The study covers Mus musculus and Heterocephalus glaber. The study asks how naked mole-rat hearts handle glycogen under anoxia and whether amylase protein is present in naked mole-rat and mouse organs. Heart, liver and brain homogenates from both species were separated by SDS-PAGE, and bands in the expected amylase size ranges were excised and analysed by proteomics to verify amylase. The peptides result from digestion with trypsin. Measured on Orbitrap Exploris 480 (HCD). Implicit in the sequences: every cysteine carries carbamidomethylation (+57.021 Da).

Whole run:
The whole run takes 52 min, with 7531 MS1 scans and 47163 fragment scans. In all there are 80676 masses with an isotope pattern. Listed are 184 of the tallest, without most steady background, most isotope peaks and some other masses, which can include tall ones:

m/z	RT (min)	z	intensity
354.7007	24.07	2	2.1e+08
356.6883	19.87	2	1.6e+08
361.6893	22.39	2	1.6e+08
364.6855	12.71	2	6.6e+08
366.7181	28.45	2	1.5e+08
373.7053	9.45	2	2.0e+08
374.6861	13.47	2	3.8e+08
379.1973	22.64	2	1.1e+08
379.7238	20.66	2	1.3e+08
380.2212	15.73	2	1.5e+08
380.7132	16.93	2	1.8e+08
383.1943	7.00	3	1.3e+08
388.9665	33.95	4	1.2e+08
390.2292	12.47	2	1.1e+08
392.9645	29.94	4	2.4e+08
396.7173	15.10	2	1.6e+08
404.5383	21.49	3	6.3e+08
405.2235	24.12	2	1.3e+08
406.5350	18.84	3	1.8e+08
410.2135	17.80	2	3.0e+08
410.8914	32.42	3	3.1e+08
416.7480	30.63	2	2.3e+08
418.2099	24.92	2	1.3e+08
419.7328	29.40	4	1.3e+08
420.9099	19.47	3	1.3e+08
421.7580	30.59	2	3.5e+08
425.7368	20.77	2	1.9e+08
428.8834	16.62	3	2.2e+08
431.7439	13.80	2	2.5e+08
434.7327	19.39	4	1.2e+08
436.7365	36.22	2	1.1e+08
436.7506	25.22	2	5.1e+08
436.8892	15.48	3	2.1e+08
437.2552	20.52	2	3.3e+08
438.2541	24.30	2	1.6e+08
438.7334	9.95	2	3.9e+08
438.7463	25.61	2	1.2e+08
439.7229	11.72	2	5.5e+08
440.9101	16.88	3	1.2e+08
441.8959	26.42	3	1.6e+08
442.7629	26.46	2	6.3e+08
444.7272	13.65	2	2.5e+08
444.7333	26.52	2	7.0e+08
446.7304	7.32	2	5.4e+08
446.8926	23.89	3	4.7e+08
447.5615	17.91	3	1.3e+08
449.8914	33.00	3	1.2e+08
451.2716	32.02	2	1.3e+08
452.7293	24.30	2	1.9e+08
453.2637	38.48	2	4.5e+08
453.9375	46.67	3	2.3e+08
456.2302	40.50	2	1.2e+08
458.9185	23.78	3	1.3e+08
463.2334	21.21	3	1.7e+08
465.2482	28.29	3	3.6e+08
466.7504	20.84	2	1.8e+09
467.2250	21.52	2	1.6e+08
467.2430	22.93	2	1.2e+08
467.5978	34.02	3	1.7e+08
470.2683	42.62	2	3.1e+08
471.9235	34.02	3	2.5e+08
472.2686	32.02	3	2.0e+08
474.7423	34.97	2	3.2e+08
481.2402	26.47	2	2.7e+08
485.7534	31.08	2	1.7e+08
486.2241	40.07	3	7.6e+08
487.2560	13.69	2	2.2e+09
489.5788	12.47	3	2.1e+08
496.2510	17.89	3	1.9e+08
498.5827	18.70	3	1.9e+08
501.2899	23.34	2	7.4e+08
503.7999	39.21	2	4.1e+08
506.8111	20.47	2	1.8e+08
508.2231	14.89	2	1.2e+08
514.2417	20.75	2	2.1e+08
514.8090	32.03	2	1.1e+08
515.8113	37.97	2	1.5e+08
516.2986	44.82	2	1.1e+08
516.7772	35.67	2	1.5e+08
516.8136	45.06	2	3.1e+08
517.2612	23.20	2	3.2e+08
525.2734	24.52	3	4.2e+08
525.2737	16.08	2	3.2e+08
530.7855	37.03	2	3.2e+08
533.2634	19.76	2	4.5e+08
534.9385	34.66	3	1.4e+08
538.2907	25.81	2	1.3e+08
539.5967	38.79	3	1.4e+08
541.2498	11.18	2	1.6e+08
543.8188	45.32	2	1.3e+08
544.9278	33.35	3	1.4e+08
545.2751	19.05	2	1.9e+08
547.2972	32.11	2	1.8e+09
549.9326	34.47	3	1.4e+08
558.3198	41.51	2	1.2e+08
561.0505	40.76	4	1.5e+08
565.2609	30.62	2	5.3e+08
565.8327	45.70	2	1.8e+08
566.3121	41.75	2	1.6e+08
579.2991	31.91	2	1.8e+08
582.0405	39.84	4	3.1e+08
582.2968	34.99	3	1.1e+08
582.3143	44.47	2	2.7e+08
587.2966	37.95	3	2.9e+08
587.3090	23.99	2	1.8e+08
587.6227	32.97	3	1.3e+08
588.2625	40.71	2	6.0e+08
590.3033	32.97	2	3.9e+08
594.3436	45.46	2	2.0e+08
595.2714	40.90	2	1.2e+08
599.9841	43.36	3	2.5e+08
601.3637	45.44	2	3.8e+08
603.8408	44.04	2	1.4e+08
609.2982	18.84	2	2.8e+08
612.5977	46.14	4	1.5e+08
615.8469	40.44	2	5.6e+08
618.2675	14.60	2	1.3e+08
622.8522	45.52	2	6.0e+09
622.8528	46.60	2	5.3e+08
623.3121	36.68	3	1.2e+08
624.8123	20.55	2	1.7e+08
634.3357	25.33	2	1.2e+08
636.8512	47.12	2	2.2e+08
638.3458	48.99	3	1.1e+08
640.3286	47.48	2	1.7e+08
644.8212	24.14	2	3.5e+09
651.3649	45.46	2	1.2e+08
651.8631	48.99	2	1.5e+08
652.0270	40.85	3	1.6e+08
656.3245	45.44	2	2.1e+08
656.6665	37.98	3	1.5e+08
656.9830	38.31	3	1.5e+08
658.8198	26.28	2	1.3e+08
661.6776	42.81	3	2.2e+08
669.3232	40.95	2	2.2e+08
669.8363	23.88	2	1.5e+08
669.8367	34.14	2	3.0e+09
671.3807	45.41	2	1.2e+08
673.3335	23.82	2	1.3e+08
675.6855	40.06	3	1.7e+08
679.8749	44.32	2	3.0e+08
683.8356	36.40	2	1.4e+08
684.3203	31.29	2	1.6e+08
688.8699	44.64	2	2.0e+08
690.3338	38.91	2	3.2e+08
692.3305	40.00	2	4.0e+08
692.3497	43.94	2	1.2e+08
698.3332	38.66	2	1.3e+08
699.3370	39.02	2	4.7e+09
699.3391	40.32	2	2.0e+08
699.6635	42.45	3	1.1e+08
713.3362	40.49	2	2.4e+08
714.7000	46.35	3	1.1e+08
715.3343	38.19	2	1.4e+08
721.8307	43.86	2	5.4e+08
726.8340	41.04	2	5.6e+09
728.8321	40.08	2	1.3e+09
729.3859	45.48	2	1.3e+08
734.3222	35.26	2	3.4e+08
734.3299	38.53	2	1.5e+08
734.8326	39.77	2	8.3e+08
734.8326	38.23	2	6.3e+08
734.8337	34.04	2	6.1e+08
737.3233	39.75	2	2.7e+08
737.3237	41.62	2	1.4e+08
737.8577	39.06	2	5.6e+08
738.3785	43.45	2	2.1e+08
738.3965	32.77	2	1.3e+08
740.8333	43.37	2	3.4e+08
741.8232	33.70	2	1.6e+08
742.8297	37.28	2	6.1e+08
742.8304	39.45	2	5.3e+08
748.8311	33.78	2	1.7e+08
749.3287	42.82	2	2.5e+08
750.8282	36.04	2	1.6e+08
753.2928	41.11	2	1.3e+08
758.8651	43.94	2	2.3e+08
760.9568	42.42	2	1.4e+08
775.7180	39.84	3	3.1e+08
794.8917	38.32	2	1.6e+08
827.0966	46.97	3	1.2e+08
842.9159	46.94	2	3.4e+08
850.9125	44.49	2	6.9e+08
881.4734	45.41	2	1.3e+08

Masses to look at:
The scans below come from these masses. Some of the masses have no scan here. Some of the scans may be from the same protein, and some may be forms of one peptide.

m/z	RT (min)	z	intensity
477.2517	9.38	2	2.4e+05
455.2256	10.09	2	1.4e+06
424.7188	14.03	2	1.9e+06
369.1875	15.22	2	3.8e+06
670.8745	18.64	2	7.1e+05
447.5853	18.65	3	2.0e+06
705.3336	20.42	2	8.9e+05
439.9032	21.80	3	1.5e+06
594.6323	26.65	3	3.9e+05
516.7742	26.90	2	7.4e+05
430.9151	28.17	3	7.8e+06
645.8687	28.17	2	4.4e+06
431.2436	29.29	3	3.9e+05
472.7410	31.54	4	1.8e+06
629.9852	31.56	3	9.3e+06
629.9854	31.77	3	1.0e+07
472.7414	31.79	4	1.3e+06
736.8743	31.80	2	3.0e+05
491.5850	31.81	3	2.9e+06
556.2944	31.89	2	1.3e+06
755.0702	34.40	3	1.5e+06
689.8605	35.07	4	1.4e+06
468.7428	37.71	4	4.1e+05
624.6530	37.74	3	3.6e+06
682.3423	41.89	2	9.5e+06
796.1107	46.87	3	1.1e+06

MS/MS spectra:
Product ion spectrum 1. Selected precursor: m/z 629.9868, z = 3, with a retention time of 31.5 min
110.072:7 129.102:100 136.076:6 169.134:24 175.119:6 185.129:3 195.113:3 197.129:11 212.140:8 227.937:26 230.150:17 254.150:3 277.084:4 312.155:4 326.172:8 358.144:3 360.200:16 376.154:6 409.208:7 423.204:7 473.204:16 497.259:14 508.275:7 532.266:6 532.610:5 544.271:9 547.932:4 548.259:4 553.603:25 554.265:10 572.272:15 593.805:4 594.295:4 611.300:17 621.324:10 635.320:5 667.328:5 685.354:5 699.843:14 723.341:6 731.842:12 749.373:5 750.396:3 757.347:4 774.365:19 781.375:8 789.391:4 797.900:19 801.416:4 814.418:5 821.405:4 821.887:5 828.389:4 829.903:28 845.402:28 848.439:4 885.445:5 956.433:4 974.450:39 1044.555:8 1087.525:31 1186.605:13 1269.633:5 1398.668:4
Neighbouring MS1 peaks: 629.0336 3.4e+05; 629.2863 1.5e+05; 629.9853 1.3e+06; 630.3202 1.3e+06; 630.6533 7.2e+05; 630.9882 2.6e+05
First choice: TKPVEM(+15.99)VIEAYNHGQR [almost certain]
Protein: Pyridoxal phosphate homeostasis protein (Plpbp, G5B097, Heterocephalus glaber)
Peak annotations:
- y1+, 175.119
- y3+, 360.200
- y4+, 497.259
- y5+, 611.300
- y6+, 774.365
- y7+, 845.402
- y7++, 423.204
- y8+, 974.450
- y9+, 1087.525
- y9++, 544.271
- y10+, 1186.605
- y10++, 593.805
- y11++, 667.328
- y12++, 731.842
- y13++, 781.375
- y14++, 829.903
- y14+++, 553.603
- b2+, 230.150
- b7+, 801.416
- y6-NH3+, 757.347
- y8-H2O+, 956.433
- y11-CH4SO+, 1269.633
- y11-CH4SO++, 635.320
- y12-CH4SO++, 699.843
- y13-CH4SO++, 749.373
- y14-CH4SO++, 797.900
- y15-NH3++, 885.445
- b2-H2O+, 212.140
- int(PV-CO), 169.134
- int(PV), 197.129
- int(EM(+15.99)), 277.084
- int(PVE), 326.172
- int(VEM(+15.99)-H2O), 358.144
- int(VEM(+15.99)), 376.154
- int(PVEM(+15.99)), 473.204
- int(PVEM(+15.99)V), 572.272
- immonium H, 110.072
- immonium Y, 136.076

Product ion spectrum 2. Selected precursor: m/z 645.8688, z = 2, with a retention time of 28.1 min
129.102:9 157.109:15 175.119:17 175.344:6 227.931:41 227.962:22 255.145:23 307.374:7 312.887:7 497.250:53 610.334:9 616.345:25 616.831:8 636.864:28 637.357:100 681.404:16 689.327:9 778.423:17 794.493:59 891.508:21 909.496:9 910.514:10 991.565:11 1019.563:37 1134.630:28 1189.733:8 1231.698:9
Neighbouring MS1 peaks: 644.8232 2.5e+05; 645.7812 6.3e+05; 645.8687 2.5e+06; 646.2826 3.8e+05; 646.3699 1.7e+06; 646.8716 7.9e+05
First choice: RPQDLPAIQPR [almost certain]
Protein: Pyridoxal phosphate homeostasis protein (Plpbp, G5B097, Heterocephalus glaber)
Peak annotations:
- y1+, 175.119
- y6+, 681.404
- y7+, 794.493
- y10+, 1134.630
- b4+, 497.250
- b5+, 610.334
- b7+, 778.423
- b8+, 891.508
- b9+, 1019.563
- y1-H2O+, 157.109
- y2-NH3+, 255.145
- precursor-H2O++, 636.864
- precursor-NH3++, 637.357

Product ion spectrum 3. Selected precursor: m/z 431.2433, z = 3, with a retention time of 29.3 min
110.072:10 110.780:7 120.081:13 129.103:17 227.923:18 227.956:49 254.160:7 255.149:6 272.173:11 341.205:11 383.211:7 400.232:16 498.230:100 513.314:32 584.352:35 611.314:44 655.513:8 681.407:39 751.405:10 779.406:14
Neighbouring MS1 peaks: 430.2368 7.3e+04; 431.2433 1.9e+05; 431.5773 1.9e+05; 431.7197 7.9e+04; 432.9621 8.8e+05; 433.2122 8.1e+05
Compared with scan 2, this peptide measures about 0.99 Da heavier. Recurring here: scan 2's y6+. Moved by the same mass: scan 2's b4+ to 498.230, b5+ to 611.314, b7+ to 779.406.
First choice: RPQ(+0.98)DLPAIQPR [highly likely]
Protein: Pyridoxal phosphate homeostasis protein (Plpbp, G5B097, Heterocephalus glaber)
Peak annotations:
- y2+, 272.173
- y3+, 400.232
- y4+, 513.314
- y5+, 584.352
- y6+, 681.407
- y6++, 341.205
- b2+, 254.160
- b4+, 498.230
- b5+, 611.314
- b7+, 779.406
- y2-NH3+, 255.149
- a7+, 751.405

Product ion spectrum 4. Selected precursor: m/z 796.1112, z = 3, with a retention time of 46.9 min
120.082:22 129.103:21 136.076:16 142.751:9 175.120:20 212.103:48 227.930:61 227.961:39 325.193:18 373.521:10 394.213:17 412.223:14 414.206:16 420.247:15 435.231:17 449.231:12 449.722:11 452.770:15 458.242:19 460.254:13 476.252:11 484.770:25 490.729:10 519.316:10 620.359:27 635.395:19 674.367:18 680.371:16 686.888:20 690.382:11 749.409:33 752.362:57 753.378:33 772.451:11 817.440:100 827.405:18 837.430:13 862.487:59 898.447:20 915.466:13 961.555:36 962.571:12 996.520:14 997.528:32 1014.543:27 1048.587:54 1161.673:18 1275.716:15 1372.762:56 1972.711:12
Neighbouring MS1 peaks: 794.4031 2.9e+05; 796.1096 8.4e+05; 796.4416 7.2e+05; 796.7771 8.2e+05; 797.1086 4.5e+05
First choice: QNVNKLM(+15.99)AVPNLSVLETVSSVK [highly likely]
Protein: Pyridoxal phosphate homeostasis protein (Plpbp, G5B097, Heterocephalus glaber)
Peak annotations:
- y4+, 420.247
- y5+, 519.316
- y6+, 620.359
- y7+, 749.409
- y8+, 862.487
- y9+, 961.555
- y10+, 1048.587
- y11+, 1161.673
- y12+, 1275.716
- y13+, 1372.762
- y13++, 686.888
- b8+, 915.466
- b8++, 458.242
- b9+, 1014.543
- y1-H2O+, 129.103
- b6-NH3+, 680.371
- b7-NH3+, 827.405
- b7-NH3++, 414.206
- b8-NH3+, 898.447
- b8-H2O++, 449.231
- b8-NH3++, 449.722
- b9-H2O+, 996.520
- b9-NH3+, 997.528
- int(PN), 212.103

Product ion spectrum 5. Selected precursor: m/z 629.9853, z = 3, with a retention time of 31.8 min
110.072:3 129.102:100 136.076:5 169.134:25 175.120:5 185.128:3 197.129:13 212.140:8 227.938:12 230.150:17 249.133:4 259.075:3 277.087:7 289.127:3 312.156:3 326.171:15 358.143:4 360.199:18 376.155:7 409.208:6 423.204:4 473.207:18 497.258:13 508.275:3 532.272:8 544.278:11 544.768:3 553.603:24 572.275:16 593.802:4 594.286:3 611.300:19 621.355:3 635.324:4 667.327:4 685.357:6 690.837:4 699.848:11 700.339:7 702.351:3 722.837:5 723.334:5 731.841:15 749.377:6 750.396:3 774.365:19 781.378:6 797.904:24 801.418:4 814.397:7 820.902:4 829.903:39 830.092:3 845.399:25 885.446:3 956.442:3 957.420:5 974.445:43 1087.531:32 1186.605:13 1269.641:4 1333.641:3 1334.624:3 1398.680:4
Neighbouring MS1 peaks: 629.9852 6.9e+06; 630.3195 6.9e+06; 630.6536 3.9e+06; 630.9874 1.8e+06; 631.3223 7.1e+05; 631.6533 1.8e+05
The same precursor as scan 1 and at about the same time. Shared peaks include that scan's y9+, y10+, y10++, y11++, y12++, y13++, y14++ and y14+++.
First choice: TKPVEM(+15.99)VIEAYNHGQR [almost certain]
Protein: Pyridoxal phosphate homeostasis protein (Plpbp, G5B097, Heterocephalus glaber)
Peak annotations:
- y1+, 175.120
- y3+, 360.199
- y4+, 497.258
- y4++, 249.133
- y5+, 611.300
- y6+, 774.365
- y7+, 845.399
- y7++, 423.204
- y8+, 974.445
- y9+, 1087.531
- y10+, 1186.605
- y10++, 593.802
- y11+, 1333.641
- y11++, 667.327
- y12++, 731.841
- y13++, 781.378
- y14++, 829.903
- y14+++, 553.603
- b2+, 230.150
- b6+, 702.351
- b7+, 801.418
- y8-H2O+, 956.442
- y8-NH3+, 957.420
- y11-CH4SO+, 1269.641
- y11-CH4SO++, 635.324
- y12-CH4SO+, 1398.680
- y12-CH4SO++, 699.848
- y12-H2O++, 722.837
- y12-NH3++, 723.334
- y13-CH4SO++, 749.377
- y14-CH4SO++, 797.904
- y14-H2O++, 820.902
- y15-NH3++, 885.446
- b2-H2O+, 212.140
- int(PV-CO), 169.134
- int(PV), 197.129
- int(EM(+15.99)-H2O), 259.075
- int(EM(+15.99)), 277.087
- int(PVE), 326.171
- int(VEM(+15.99)-H2O), 358.143
- int(VEM(+15.99)), 376.155
- int(PVEM(+15.99)), 473.207
- int(PVEM(+15.99)V), 572.275
- int(PVEM(+15.99)VI), 685.357
- immonium H, 110.072
- immonium Y, 136.076

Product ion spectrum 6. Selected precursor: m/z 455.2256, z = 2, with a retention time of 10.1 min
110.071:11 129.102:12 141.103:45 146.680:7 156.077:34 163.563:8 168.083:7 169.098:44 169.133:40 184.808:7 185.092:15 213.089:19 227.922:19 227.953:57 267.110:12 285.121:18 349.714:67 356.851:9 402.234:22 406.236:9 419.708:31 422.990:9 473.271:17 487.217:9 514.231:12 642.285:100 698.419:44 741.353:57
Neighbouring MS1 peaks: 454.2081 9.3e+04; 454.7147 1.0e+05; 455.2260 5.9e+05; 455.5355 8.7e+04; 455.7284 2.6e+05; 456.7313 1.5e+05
First choice: APVGATQEH [almost certain]
Protein: Pyridoxal phosphate homeostasis protein (Plpbp, G5B097, Heterocephalus glaber)
Peak annotations:
- y1+, 156.077
- y2+, 285.121
- y4+, 514.231
- y6+, 642.285
- y7+, 741.353
- y8++, 419.708
- b2+, 169.098
- y2-H2O+, 267.110
- a2+, 141.103
- immonium H, 110.071

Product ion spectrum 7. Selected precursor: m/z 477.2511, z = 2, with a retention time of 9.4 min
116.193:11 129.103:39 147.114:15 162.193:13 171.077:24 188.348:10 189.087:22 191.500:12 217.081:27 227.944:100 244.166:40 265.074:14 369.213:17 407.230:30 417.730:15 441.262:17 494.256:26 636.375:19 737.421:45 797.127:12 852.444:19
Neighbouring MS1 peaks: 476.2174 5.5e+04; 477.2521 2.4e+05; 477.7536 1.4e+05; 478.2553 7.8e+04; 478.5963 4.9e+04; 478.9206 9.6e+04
First choice: TDTTKYPK [almost certain]
Protein: Beta-glucuronidase (Gusb, A0AAX6NYW0, Heterocephalus glaber)
Peak annotations:
- y1+, 147.114
- y2+, 244.166
- y3+, 407.230
- y5+, 636.375
- y6+, 737.421
- y6++, 369.213
- y7+, 852.444
- b2+, 217.081
- y1-H2O+, 129.103
- y7-H2O++, 417.730
- a2+, 189.087

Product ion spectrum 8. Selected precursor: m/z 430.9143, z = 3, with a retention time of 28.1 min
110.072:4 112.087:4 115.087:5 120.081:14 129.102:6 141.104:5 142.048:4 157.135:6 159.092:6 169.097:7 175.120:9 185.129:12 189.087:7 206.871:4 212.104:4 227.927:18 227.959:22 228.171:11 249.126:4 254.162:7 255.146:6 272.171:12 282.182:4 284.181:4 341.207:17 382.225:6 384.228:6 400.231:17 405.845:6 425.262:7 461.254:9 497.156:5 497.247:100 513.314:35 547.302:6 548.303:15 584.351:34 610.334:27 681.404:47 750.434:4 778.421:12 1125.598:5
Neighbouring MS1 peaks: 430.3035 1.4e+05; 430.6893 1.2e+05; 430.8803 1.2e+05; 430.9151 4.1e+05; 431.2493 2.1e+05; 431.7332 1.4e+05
Same neutral mass as scan 2, in a different charge state and at about the same time. Shared peaks include scan 2's b4+, b5+, b7+, y1+ and y6+.
First choice: RPQDLPAIQPR [almost certain]
Protein: Pyridoxal phosphate homeostasis protein (Plpbp, G5B097, Heterocephalus glaber)
Peak annotations:
- y1+, 175.120
- y2+, 272.171
- y3+, 400.231
- y4+, 513.314
- y5+, 584.351
- y6+, 681.404
- y6++, 341.207
- b2+, 254.162
- b3+, 382.225
- b4+, 497.247
- b4++, 249.126
- b5+, 610.334
- b7+, 778.421
- y2-NH3+, 255.146
- int(PA-CO), 141.104
- int(AI-CO), 157.135
- int(PA), 169.097
- int(AI), 185.129
- int(LPA), 282.182
- immonium R-NH3, 112.087

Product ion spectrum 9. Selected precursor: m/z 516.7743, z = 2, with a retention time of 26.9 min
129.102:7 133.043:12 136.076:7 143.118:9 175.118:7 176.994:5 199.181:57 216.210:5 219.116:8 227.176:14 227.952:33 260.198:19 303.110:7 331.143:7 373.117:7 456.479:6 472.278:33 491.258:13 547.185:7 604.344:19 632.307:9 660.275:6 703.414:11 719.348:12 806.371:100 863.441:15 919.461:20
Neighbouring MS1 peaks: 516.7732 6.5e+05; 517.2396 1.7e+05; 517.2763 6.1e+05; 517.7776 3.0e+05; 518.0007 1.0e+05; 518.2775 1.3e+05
First choice: ILSSCPDIK [almost certain]
Protein: Pyridoxal phosphate homeostasis protein (Plpbp, G5B097, Heterocephalus glaber)
Peak annotations:
- y2+, 260.198
- y4+, 472.278
- y5+, 632.307
- y6+, 719.348
- y7+, 806.371
- y8+, 919.461
- b2+, 227.176
- y1-H2O+, 129.102
- a2+, 199.181
- int(CPD), 373.117
- immonium C(cam), 133.043
Another precursor seems to contribute: AVCVLTGASR [z=2] - y1+ 175.118, b3+ 331.143, y5+ 491.258, y6+ 604.344, y7+ 703.414, y8+ 863.441

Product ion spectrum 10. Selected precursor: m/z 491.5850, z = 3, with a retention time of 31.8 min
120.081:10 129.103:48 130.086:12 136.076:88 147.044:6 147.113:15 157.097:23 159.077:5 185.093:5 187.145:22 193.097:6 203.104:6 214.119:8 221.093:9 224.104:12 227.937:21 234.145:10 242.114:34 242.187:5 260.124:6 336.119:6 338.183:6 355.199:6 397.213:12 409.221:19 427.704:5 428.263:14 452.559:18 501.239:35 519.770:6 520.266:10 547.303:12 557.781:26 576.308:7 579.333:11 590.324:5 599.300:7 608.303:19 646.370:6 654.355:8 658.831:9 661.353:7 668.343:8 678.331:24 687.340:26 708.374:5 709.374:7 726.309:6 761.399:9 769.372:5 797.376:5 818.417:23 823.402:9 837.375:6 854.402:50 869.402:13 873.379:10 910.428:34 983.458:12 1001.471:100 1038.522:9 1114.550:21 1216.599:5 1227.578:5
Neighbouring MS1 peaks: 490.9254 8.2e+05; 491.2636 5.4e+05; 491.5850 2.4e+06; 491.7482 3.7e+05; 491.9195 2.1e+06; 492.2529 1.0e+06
First choice: VGTTIFGERDYSK [almost certain]
Protein: Pyridoxal phosphate homeostasis protein (Plpbp, G5B097, Heterocephalus glaber)
Peak annotations:
- y1+, 147.113
- y2+, 234.145
- y3+, 397.213
- y5+, 668.343
- y6+, 797.376
- y7+, 854.402
- y7++, 427.704
- y8+, 1001.471
- y8++, 501.239
- y9+, 1114.550
- y9++, 557.781
- y10++, 608.303
- y11++, 658.831
- y12++, 687.340
- b2+, 157.097
- y1-NH3+, 130.086
- y7-NH3+, 837.375
- y8-H2O+, 983.458
- y10-H2O++, 599.300
- y12-H2O++, 678.331
- a2+, 129.103
- int(GT), 159.077
- int(TT-H2O), 185.093
- int(TT), 203.104
- int(GTT-H2O), 242.114
- int(GTT), 260.124
- immonium F, 120.081
- immonium Y, 136.076
Another precursor seems to contribute: YGDVMQIR [z=2] - b2+ 221.093, b3+ 336.119, y4+ 547.303, y5+ 646.370, y6+ 761.399, y7+ 818.417

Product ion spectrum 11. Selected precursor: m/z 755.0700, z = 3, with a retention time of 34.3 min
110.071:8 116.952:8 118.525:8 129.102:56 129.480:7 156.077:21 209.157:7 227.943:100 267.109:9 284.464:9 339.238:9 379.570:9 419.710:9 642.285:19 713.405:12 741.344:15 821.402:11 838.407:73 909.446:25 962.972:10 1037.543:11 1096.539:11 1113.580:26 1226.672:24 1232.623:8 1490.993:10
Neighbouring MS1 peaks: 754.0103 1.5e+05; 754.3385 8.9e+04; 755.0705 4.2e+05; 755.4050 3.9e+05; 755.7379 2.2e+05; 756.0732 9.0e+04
Compared with scan 6, the neutral mass is about 1353.75 Da heavier. Recurring here: that scan's y1+, y6+, y7+ and y8++.
First choice: KPILNDTTTELKAPVGATQEH [highly likely]
Protein: Pyridoxal phosphate homeostasis protein (Plpbp, G5B097, Heterocephalus glaber)
Peak annotations:
- y1+, 156.077
- y6+, 642.285
- y7+, 741.344
- y8+, 838.407
- y8++, 419.710
- y9+, 909.446
- y10+, 1037.543
- y18++, 962.972
- b3+, 339.238
- b10+, 1113.580
- b11+, 1226.672
- b13++, 713.405
- y2-H2O+, 267.109
- b10-NH3+, 1096.539
- immonium H, 110.071

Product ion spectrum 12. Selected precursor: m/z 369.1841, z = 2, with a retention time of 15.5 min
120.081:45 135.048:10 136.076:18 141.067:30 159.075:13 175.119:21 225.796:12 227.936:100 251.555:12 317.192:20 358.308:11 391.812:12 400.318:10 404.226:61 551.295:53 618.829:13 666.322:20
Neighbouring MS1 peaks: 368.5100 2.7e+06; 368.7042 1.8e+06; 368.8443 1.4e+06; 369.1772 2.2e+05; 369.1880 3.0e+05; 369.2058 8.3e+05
First choice: ADFSAAR [highly likely]
Protein: Beta-glucuronidase (Gusb, A0AAX6NYW0, Heterocephalus glaber)
Peak annotations:
- y1+, 175.119
- y3+, 317.192
- y4+, 404.226
- y5+, 551.295
- y6+, 666.322
- a2+, 159.075
- immonium F, 120.081

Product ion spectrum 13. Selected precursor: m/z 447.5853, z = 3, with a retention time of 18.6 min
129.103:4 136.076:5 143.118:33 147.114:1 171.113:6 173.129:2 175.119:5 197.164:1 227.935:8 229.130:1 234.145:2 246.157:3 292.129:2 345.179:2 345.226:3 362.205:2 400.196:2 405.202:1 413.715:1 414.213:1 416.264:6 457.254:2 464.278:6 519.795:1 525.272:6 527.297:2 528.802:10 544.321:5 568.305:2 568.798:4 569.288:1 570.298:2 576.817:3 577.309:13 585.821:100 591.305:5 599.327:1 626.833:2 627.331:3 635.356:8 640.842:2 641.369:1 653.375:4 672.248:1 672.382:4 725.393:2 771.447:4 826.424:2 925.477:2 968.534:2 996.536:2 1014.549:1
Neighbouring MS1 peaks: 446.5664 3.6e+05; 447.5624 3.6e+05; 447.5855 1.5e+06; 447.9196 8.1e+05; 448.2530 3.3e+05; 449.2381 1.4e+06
First choice: AVNERVQQAVAR [almost certain]
Protein: Pyridoxal phosphate homeostasis protein (Plpbp, G5B097, Heterocephalus glaber)
Peak annotations:
- y1+, 175.119
- y2+, 246.157
- y3+, 345.226
- y4+, 416.264
- y5+, 544.321
- y6+, 672.382
- y7+, 771.447
- y8++, 464.278
- y9++, 528.802
- y10++, 585.821
- y11++, 635.356
- b2+, 171.113
- b5+, 570.298
- b8+, 925.477
- b9+, 996.536
- y2-NH3+, 229.130
- y5-NH3+, 527.297
- y9-H2O++, 519.795
- y10-H2O++, 576.817
- y10-NH3++, 577.309
- a2+, 143.118
- a9+, 968.534
- int(NER), 400.196

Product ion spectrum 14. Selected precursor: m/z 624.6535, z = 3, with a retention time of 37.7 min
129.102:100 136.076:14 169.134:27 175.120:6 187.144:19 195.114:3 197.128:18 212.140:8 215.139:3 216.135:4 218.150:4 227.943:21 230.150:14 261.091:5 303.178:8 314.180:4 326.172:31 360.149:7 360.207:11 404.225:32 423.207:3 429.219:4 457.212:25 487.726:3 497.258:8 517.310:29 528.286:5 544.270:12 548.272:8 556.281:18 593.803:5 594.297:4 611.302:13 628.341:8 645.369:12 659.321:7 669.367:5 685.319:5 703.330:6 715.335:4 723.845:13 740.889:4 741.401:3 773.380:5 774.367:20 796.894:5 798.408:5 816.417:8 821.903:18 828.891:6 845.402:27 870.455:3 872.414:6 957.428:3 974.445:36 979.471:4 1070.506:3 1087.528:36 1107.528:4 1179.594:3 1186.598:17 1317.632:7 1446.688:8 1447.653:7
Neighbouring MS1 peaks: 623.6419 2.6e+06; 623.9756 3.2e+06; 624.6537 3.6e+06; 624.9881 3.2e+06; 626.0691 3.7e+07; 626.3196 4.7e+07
Relative to scan 5, the neutral mass is about 16.00 Da lighter. Recurring here: that scan's y5+, y6+, y7+, y7++, y8+, y9+, y10+ and y10++. Shifted by that mass, divided by the ion's charge: scan 5's y11+ to 1317.632, y11++ to 659.321, y12++ to 723.845, y13++ to 773.380, y14++ to 821.903.
First choice: TKPVEMVIEAYNHGQR [almost certain]
Protein: Pyridoxal phosphate homeostasis protein (Plpbp, G5B097, Heterocephalus glaber)
Peak annotations:
- y1+, 175.120
- y2+, 303.178
- y4+, 497.258
- y5+, 611.302
- y6+, 774.367
- y7+, 845.402
- y7++, 423.207
- y8+, 974.445
- y8++, 487.726
- y9+, 1087.528
- y9++, 544.270
- y10+, 1186.598
- y10++, 593.803
- y11+, 1317.632
- y11++, 659.321
- y12+, 1446.688
- y12++, 723.845
- y13++, 773.380
- y14++, 821.903
- y14+++, 548.272
- b2+, 230.150
- y9-NH3+, 1070.506
- y12-NH3++, 715.335
- b2-H2O+, 212.140
- int(PVE), 326.172
- int(PVEM), 457.212
- int(PVEMV), 556.281
- int(PVEMVI), 669.367
- immonium Y, 136.076

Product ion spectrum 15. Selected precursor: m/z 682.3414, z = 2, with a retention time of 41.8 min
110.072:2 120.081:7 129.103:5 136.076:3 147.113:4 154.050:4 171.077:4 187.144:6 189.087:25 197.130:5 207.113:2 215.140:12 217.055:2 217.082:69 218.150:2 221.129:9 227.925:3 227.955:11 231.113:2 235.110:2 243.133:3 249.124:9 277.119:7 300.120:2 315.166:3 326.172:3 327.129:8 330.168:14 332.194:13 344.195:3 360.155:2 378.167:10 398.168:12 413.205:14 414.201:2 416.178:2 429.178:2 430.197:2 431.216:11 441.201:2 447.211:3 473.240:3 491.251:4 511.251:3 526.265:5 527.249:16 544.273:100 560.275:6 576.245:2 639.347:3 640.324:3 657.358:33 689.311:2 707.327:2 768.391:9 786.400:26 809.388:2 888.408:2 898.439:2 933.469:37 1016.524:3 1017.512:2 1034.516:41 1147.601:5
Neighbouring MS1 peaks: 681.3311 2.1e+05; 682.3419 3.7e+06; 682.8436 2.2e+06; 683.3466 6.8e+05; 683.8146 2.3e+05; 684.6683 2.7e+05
First choice: no confident match

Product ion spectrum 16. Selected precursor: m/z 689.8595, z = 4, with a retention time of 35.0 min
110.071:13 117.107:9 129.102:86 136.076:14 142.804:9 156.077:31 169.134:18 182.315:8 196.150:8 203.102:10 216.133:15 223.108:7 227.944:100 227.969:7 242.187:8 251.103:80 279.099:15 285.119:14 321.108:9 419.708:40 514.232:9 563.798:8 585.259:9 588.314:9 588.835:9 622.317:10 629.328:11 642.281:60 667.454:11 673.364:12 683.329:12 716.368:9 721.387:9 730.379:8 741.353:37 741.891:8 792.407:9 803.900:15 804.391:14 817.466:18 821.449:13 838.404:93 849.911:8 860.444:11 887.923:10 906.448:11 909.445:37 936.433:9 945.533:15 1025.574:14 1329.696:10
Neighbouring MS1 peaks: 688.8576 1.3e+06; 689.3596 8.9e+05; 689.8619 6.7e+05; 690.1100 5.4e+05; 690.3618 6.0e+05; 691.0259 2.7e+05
Against scan 11, this peptide measures about 493.22 Da heavier. Shared peaks include scan 11's y1+, y6+, y7+, y8+, y8++ and y9+.
First choice: DYSKKPILNDTTTELKAPVGATQEH [almost certain]
Protein: Pyridoxal phosphate homeostasis protein (Plpbp, G5B097, Heterocephalus glaber)
Peak annotations:
- y1+, 156.077
- y2+, 285.119
- y4+, 514.232
- y5+, 585.259
- y6+, 642.281
- y7+, 741.353
- y8+, 838.404
- y8++, 419.708
- y9+, 909.445
- y17++, 906.448
- b2+, 279.099
- b5+, 622.317
- b8+, 945.533
- b14++, 803.900
- b15++, 860.444
- b11-H2O++, 629.328
- b13-H2O++, 730.379
- a2+, 251.103
- int(TT), 203.102
- int(SK), 216.133
- int(LK), 242.187
- immonium H, 110.071
- immonium Y, 136.076

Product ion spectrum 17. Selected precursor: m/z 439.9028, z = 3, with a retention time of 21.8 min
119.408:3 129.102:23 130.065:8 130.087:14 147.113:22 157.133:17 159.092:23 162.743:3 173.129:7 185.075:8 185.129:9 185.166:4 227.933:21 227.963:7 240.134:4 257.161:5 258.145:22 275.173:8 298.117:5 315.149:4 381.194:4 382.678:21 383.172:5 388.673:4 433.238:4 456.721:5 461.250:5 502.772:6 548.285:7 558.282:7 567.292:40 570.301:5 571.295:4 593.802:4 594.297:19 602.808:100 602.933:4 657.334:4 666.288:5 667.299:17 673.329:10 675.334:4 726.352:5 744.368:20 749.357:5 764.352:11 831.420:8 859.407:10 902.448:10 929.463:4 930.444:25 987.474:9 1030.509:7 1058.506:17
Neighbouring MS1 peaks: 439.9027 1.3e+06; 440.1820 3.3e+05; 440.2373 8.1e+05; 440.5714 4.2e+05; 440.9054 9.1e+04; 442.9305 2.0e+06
First choice: LAERVNSSWQK [almost certain]
Protein: Pyridoxal phosphate homeostasis protein (Plpbp, G5B097, Heterocephalus glaber)
Peak annotations:
- y1+, 147.113
- y2+, 275.173
- y3+, 461.250
- y4+, 548.285
- y6+, 749.357
- y8++, 502.772
- y9++, 567.292
- y10++, 602.808
- b2+, 185.129
- y1-H2O+, 129.102
- y1-NH3+, 130.087
- y2-H2O+, 257.161
- y2-NH3+, 258.145
- y9-H2O++, 558.282
- y10-H2O++, 593.802
- y10-NH3++, 594.297
- a2+, 157.133
- int(WQ), 315.149
- immonium W, 159.092

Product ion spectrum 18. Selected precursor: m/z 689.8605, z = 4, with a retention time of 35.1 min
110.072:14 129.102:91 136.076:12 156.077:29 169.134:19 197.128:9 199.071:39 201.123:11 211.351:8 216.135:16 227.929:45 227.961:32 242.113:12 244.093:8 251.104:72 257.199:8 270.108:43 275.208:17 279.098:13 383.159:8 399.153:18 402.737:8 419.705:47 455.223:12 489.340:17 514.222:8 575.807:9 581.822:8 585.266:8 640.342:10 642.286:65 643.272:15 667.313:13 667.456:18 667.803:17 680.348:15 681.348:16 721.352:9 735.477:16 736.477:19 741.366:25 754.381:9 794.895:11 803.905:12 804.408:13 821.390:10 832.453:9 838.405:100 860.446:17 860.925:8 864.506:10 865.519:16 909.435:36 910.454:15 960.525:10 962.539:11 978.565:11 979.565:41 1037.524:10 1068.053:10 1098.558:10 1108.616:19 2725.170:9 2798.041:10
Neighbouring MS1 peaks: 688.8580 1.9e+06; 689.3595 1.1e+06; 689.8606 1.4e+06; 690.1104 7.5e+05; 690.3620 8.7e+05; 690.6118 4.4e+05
The same precursor as scan 16 and at about the same time. Recurring here: that scan's y1+, y4+, y5+, y6+, y7+, y8+, y8++ and y9+.
First choice: DYSKKPILNDTTTELKAPVGATQEH [almost certain]
Protein: Pyridoxal phosphate homeostasis protein (Plpbp, G5B097, Heterocephalus glaber)
Peak annotations:
- y1+, 156.077
- y4+, 514.222
- y5+, 585.266
- y6+, 642.286
- y7+, 741.366
- y8+, 838.405
- y8++, 419.705
- y9+, 909.435
- y9++, 455.223
- y10+, 1037.524
- y11++, 575.807
- y12++, 640.342
- y20++, 1068.053
- b2+, 279.098
- b7+, 832.453
- b14++, 803.905
- b15++, 860.446
- y8-NH3+, 821.390
- b12-NH3++, 680.348
- b14-H2O++, 794.895
- a2+, 251.104
- int(PV-CO), 169.134
- int(PV), 197.128
- int(SK), 216.135
- int(KK), 257.199
- immonium H, 110.072
- immonium Y, 136.076
- b14++ isotope, 804.408

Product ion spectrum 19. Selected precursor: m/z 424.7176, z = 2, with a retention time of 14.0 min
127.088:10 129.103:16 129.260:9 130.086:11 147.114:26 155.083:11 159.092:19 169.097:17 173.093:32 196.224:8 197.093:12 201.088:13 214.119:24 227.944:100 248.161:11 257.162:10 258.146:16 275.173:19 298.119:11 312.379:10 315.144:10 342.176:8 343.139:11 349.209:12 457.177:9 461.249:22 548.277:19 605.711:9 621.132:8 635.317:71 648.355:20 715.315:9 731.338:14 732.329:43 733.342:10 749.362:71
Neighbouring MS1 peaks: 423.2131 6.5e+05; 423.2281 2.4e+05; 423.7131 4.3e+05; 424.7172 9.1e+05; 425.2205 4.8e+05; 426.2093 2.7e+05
Compared with scan 17, this peptide measures about 469.27 Da lighter. The peaks in common include that scan's y1+, y2+, y3+ and y6+.
First choice: VNSSWQK [almost certain]
Protein: Pyridoxal phosphate homeostasis protein (Plpbp, G5B097, Heterocephalus glaber)
Peak annotations:
- y1+, 147.114
- y2+, 275.173
- y3+, 461.249
- y5+, 635.317
- y6+, 749.362
- b2+, 214.119
- y1-H2O+, 129.103
- y1-NH3+, 130.086
- y2-H2O+, 257.162
- y2-NH3+, 258.146
- y6-NH3+, 732.329
- b2-NH3+, 197.093
- int(WQ), 315.144
- immonium W, 159.092

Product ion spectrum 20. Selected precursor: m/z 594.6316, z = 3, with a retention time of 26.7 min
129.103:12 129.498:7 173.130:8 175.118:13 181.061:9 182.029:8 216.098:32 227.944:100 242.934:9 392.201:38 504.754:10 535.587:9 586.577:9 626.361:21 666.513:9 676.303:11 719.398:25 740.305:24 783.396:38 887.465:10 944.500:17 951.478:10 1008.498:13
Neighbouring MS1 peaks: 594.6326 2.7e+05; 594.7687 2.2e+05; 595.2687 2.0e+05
First choice: SQSQASLAGPAPM(+15.99)GLGHR at M+1 [highly likely]
Protein: Cingulin (GW7_10311, G5B8L7, Heterocephalus glaber)
Peak annotations:
- y1+, 175.118
- y7+, 783.396
- y7++, 392.201
- y9+, 951.478
- y10+, 1008.498
- y10++, 504.754
- b2+, 216.098
- y10-CH4SO+, 944.500

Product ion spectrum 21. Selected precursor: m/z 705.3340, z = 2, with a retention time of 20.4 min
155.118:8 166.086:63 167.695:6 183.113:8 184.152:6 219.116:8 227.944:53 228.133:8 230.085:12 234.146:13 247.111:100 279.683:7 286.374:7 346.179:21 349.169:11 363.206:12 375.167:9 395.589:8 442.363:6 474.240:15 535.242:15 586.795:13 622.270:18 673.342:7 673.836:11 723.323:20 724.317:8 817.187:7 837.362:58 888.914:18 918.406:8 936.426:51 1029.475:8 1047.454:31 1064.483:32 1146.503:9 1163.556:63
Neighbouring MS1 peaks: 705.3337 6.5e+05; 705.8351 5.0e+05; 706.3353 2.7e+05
First choice: VM(+15.99)VQVNTSGEDSK [almost certain]
Protein: Pyridoxal phosphate homeostasis protein (Plpbp, G5B097, Heterocephalus glaber)
Peak annotations:
- y2+, 234.146
- y3+, 349.169
- y5+, 535.242
- y6+, 622.270
- y7+, 723.323
- y8+, 837.362
- y9+, 936.426
- y10+, 1064.483
- y11+, 1163.556
- b2+, 247.111
- b3+, 346.179
- b4+, 474.240
- y9-H2O+, 918.406
- y10-NH3+, 1047.454
- b2-CH4SO+, 183.113
- a2+, 219.116
- int(VQ), 228.133
- int(M(+15.99)VQ), 375.167

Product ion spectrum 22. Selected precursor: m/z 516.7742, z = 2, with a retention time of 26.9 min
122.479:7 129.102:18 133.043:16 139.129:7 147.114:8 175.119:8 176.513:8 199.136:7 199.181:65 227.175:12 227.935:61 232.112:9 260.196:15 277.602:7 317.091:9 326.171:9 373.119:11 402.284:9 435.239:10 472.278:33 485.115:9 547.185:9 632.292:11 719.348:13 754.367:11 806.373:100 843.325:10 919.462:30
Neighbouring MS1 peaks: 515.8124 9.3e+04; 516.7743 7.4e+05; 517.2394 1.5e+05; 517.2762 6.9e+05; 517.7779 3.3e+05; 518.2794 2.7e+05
Same precursor as scan 9 and at about the same time. The peaks in common include scan 9's b2+, y2+, y4+, y6+, y7+ and y8+.
First choice: ILSSCPDIK [almost certain]
Protein: Pyridoxal phosphate homeostasis protein (Plpbp, G5B097, Heterocephalus glaber)
Peak annotations:
- y1+, 147.114
- y2+, 260.196
- y4+, 472.278
- y6+, 719.348
- y7+, 806.373
- y8+, 919.462
- b2+, 227.175
- y1-H2O+, 129.102
- a2+, 199.181
- int(PDI), 326.171
- int(CPD), 373.119
- immonium C(cam), 133.043

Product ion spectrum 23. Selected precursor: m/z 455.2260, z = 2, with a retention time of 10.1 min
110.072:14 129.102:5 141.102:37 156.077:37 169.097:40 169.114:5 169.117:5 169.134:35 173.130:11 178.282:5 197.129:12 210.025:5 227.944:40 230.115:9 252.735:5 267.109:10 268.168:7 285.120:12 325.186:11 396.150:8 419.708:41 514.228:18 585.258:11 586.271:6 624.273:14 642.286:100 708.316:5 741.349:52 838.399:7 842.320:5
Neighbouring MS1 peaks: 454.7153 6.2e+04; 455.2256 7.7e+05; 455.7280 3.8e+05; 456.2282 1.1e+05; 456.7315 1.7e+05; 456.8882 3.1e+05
The same precursor as scan 6 and at about the same time. Shared peaks include that scan's b2+, y1+, y2+, y4+, y6+, y7+ and y8++.
First choice: APVGATQEH [almost certain]
Protein: Pyridoxal phosphate homeostasis protein (Plpbp, G5B097, Heterocephalus glaber)
Peak annotations:
- y1+, 156.077
- y2+, 285.120
- y4+, 514.228
- y5+, 585.258
- y6+, 642.286
- y7+, 741.349
- y8+, 838.399
- y8++, 419.708
- b2+, 169.097
- b3+, 268.168
- b4+, 325.186
- y2-H2O+, 267.109
- y3-NH3+, 396.150
- y6-H2O+, 624.273
- a2+, 141.102
- int(PV-CO), 169.134
- int(PV), 197.129
- int(TQ), 230.115
- immonium H, 110.072

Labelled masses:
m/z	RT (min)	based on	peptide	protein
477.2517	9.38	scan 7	TDTTKYPK	Gusb
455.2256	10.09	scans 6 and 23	APVGATQEH	Plpbp
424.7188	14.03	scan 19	VNSSWQK	Plpbp
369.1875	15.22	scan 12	ADFSAAR	Gusb
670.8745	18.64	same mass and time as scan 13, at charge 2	AVNERVQQAVAR	Plpbp
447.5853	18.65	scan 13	AVNERVQQAVAR	Plpbp
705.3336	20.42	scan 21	VM(+15.99)VQVNTSGEDSK	Plpbp
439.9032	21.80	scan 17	LAERVNSSWQK	Plpbp
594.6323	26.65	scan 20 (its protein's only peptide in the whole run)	SQSQASLAGPAPM(+15.99)GLGHR at M+1	Cingulin (G5B8L7) (rests on one peptide)
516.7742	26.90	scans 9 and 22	ILSSCPDIK	Plpbp
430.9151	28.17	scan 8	RPQDLPAIQPR	Plpbp
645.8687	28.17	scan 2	RPQDLPAIQPR	Plpbp
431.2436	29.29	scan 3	RPQ(+0.98)DLPAIQPR	Plpbp
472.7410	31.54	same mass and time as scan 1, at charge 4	TKPVEM(+15.99)VIEAYNHGQR	Plpbp
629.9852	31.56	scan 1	TKPVEM(+15.99)VIEAYNHGQR	Plpbp
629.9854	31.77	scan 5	TKPVEM(+15.99)VIEAYNHGQR	Plpbp
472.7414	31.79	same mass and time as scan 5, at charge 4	TKPVEM(+15.99)VIEAYNHGQR	Plpbp
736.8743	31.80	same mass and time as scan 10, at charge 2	VGTTIFGERDYSK	Plpbp
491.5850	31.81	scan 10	VGTTIFGERDYSK	Plpbp
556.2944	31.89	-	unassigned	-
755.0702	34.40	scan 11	KPILNDTTTELKAPVGATQEH	Plpbp
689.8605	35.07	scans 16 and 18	DYSKKPILNDTTTELKAPVGATQEH	Plpbp
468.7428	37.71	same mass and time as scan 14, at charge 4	TKPVEMVIEAYNHGQR	Plpbp
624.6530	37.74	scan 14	TKPVEMVIEAYNHGQR	Plpbp
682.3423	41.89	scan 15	unassigned	-
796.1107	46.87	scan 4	QNVNKLM(+15.99)AVPNLSVLETVSSVK	Plpbp

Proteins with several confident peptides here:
- Scans 1, 2, 3, 4, 5, 6, 8, 9, 10, 11, 13, 14, 16, 17, 18, 19, 21, 22 and 23: 12 peptides of Pyridoxal phosphate homeostasis protein (Plpbp, G5B097, Heterocephalus glaber). These scans cover residues 19-41, 48-63, 82-90, 100-132, 141-153 and 242-275 of its 275 residues.
- Scans 7 and 12: 2 peptides of Beta-glucuronidase (Gusb, A0AAX6NYW0, Heterocephalus glaber). These scans cover residues 48-54 and 188-195 of its 646 residues.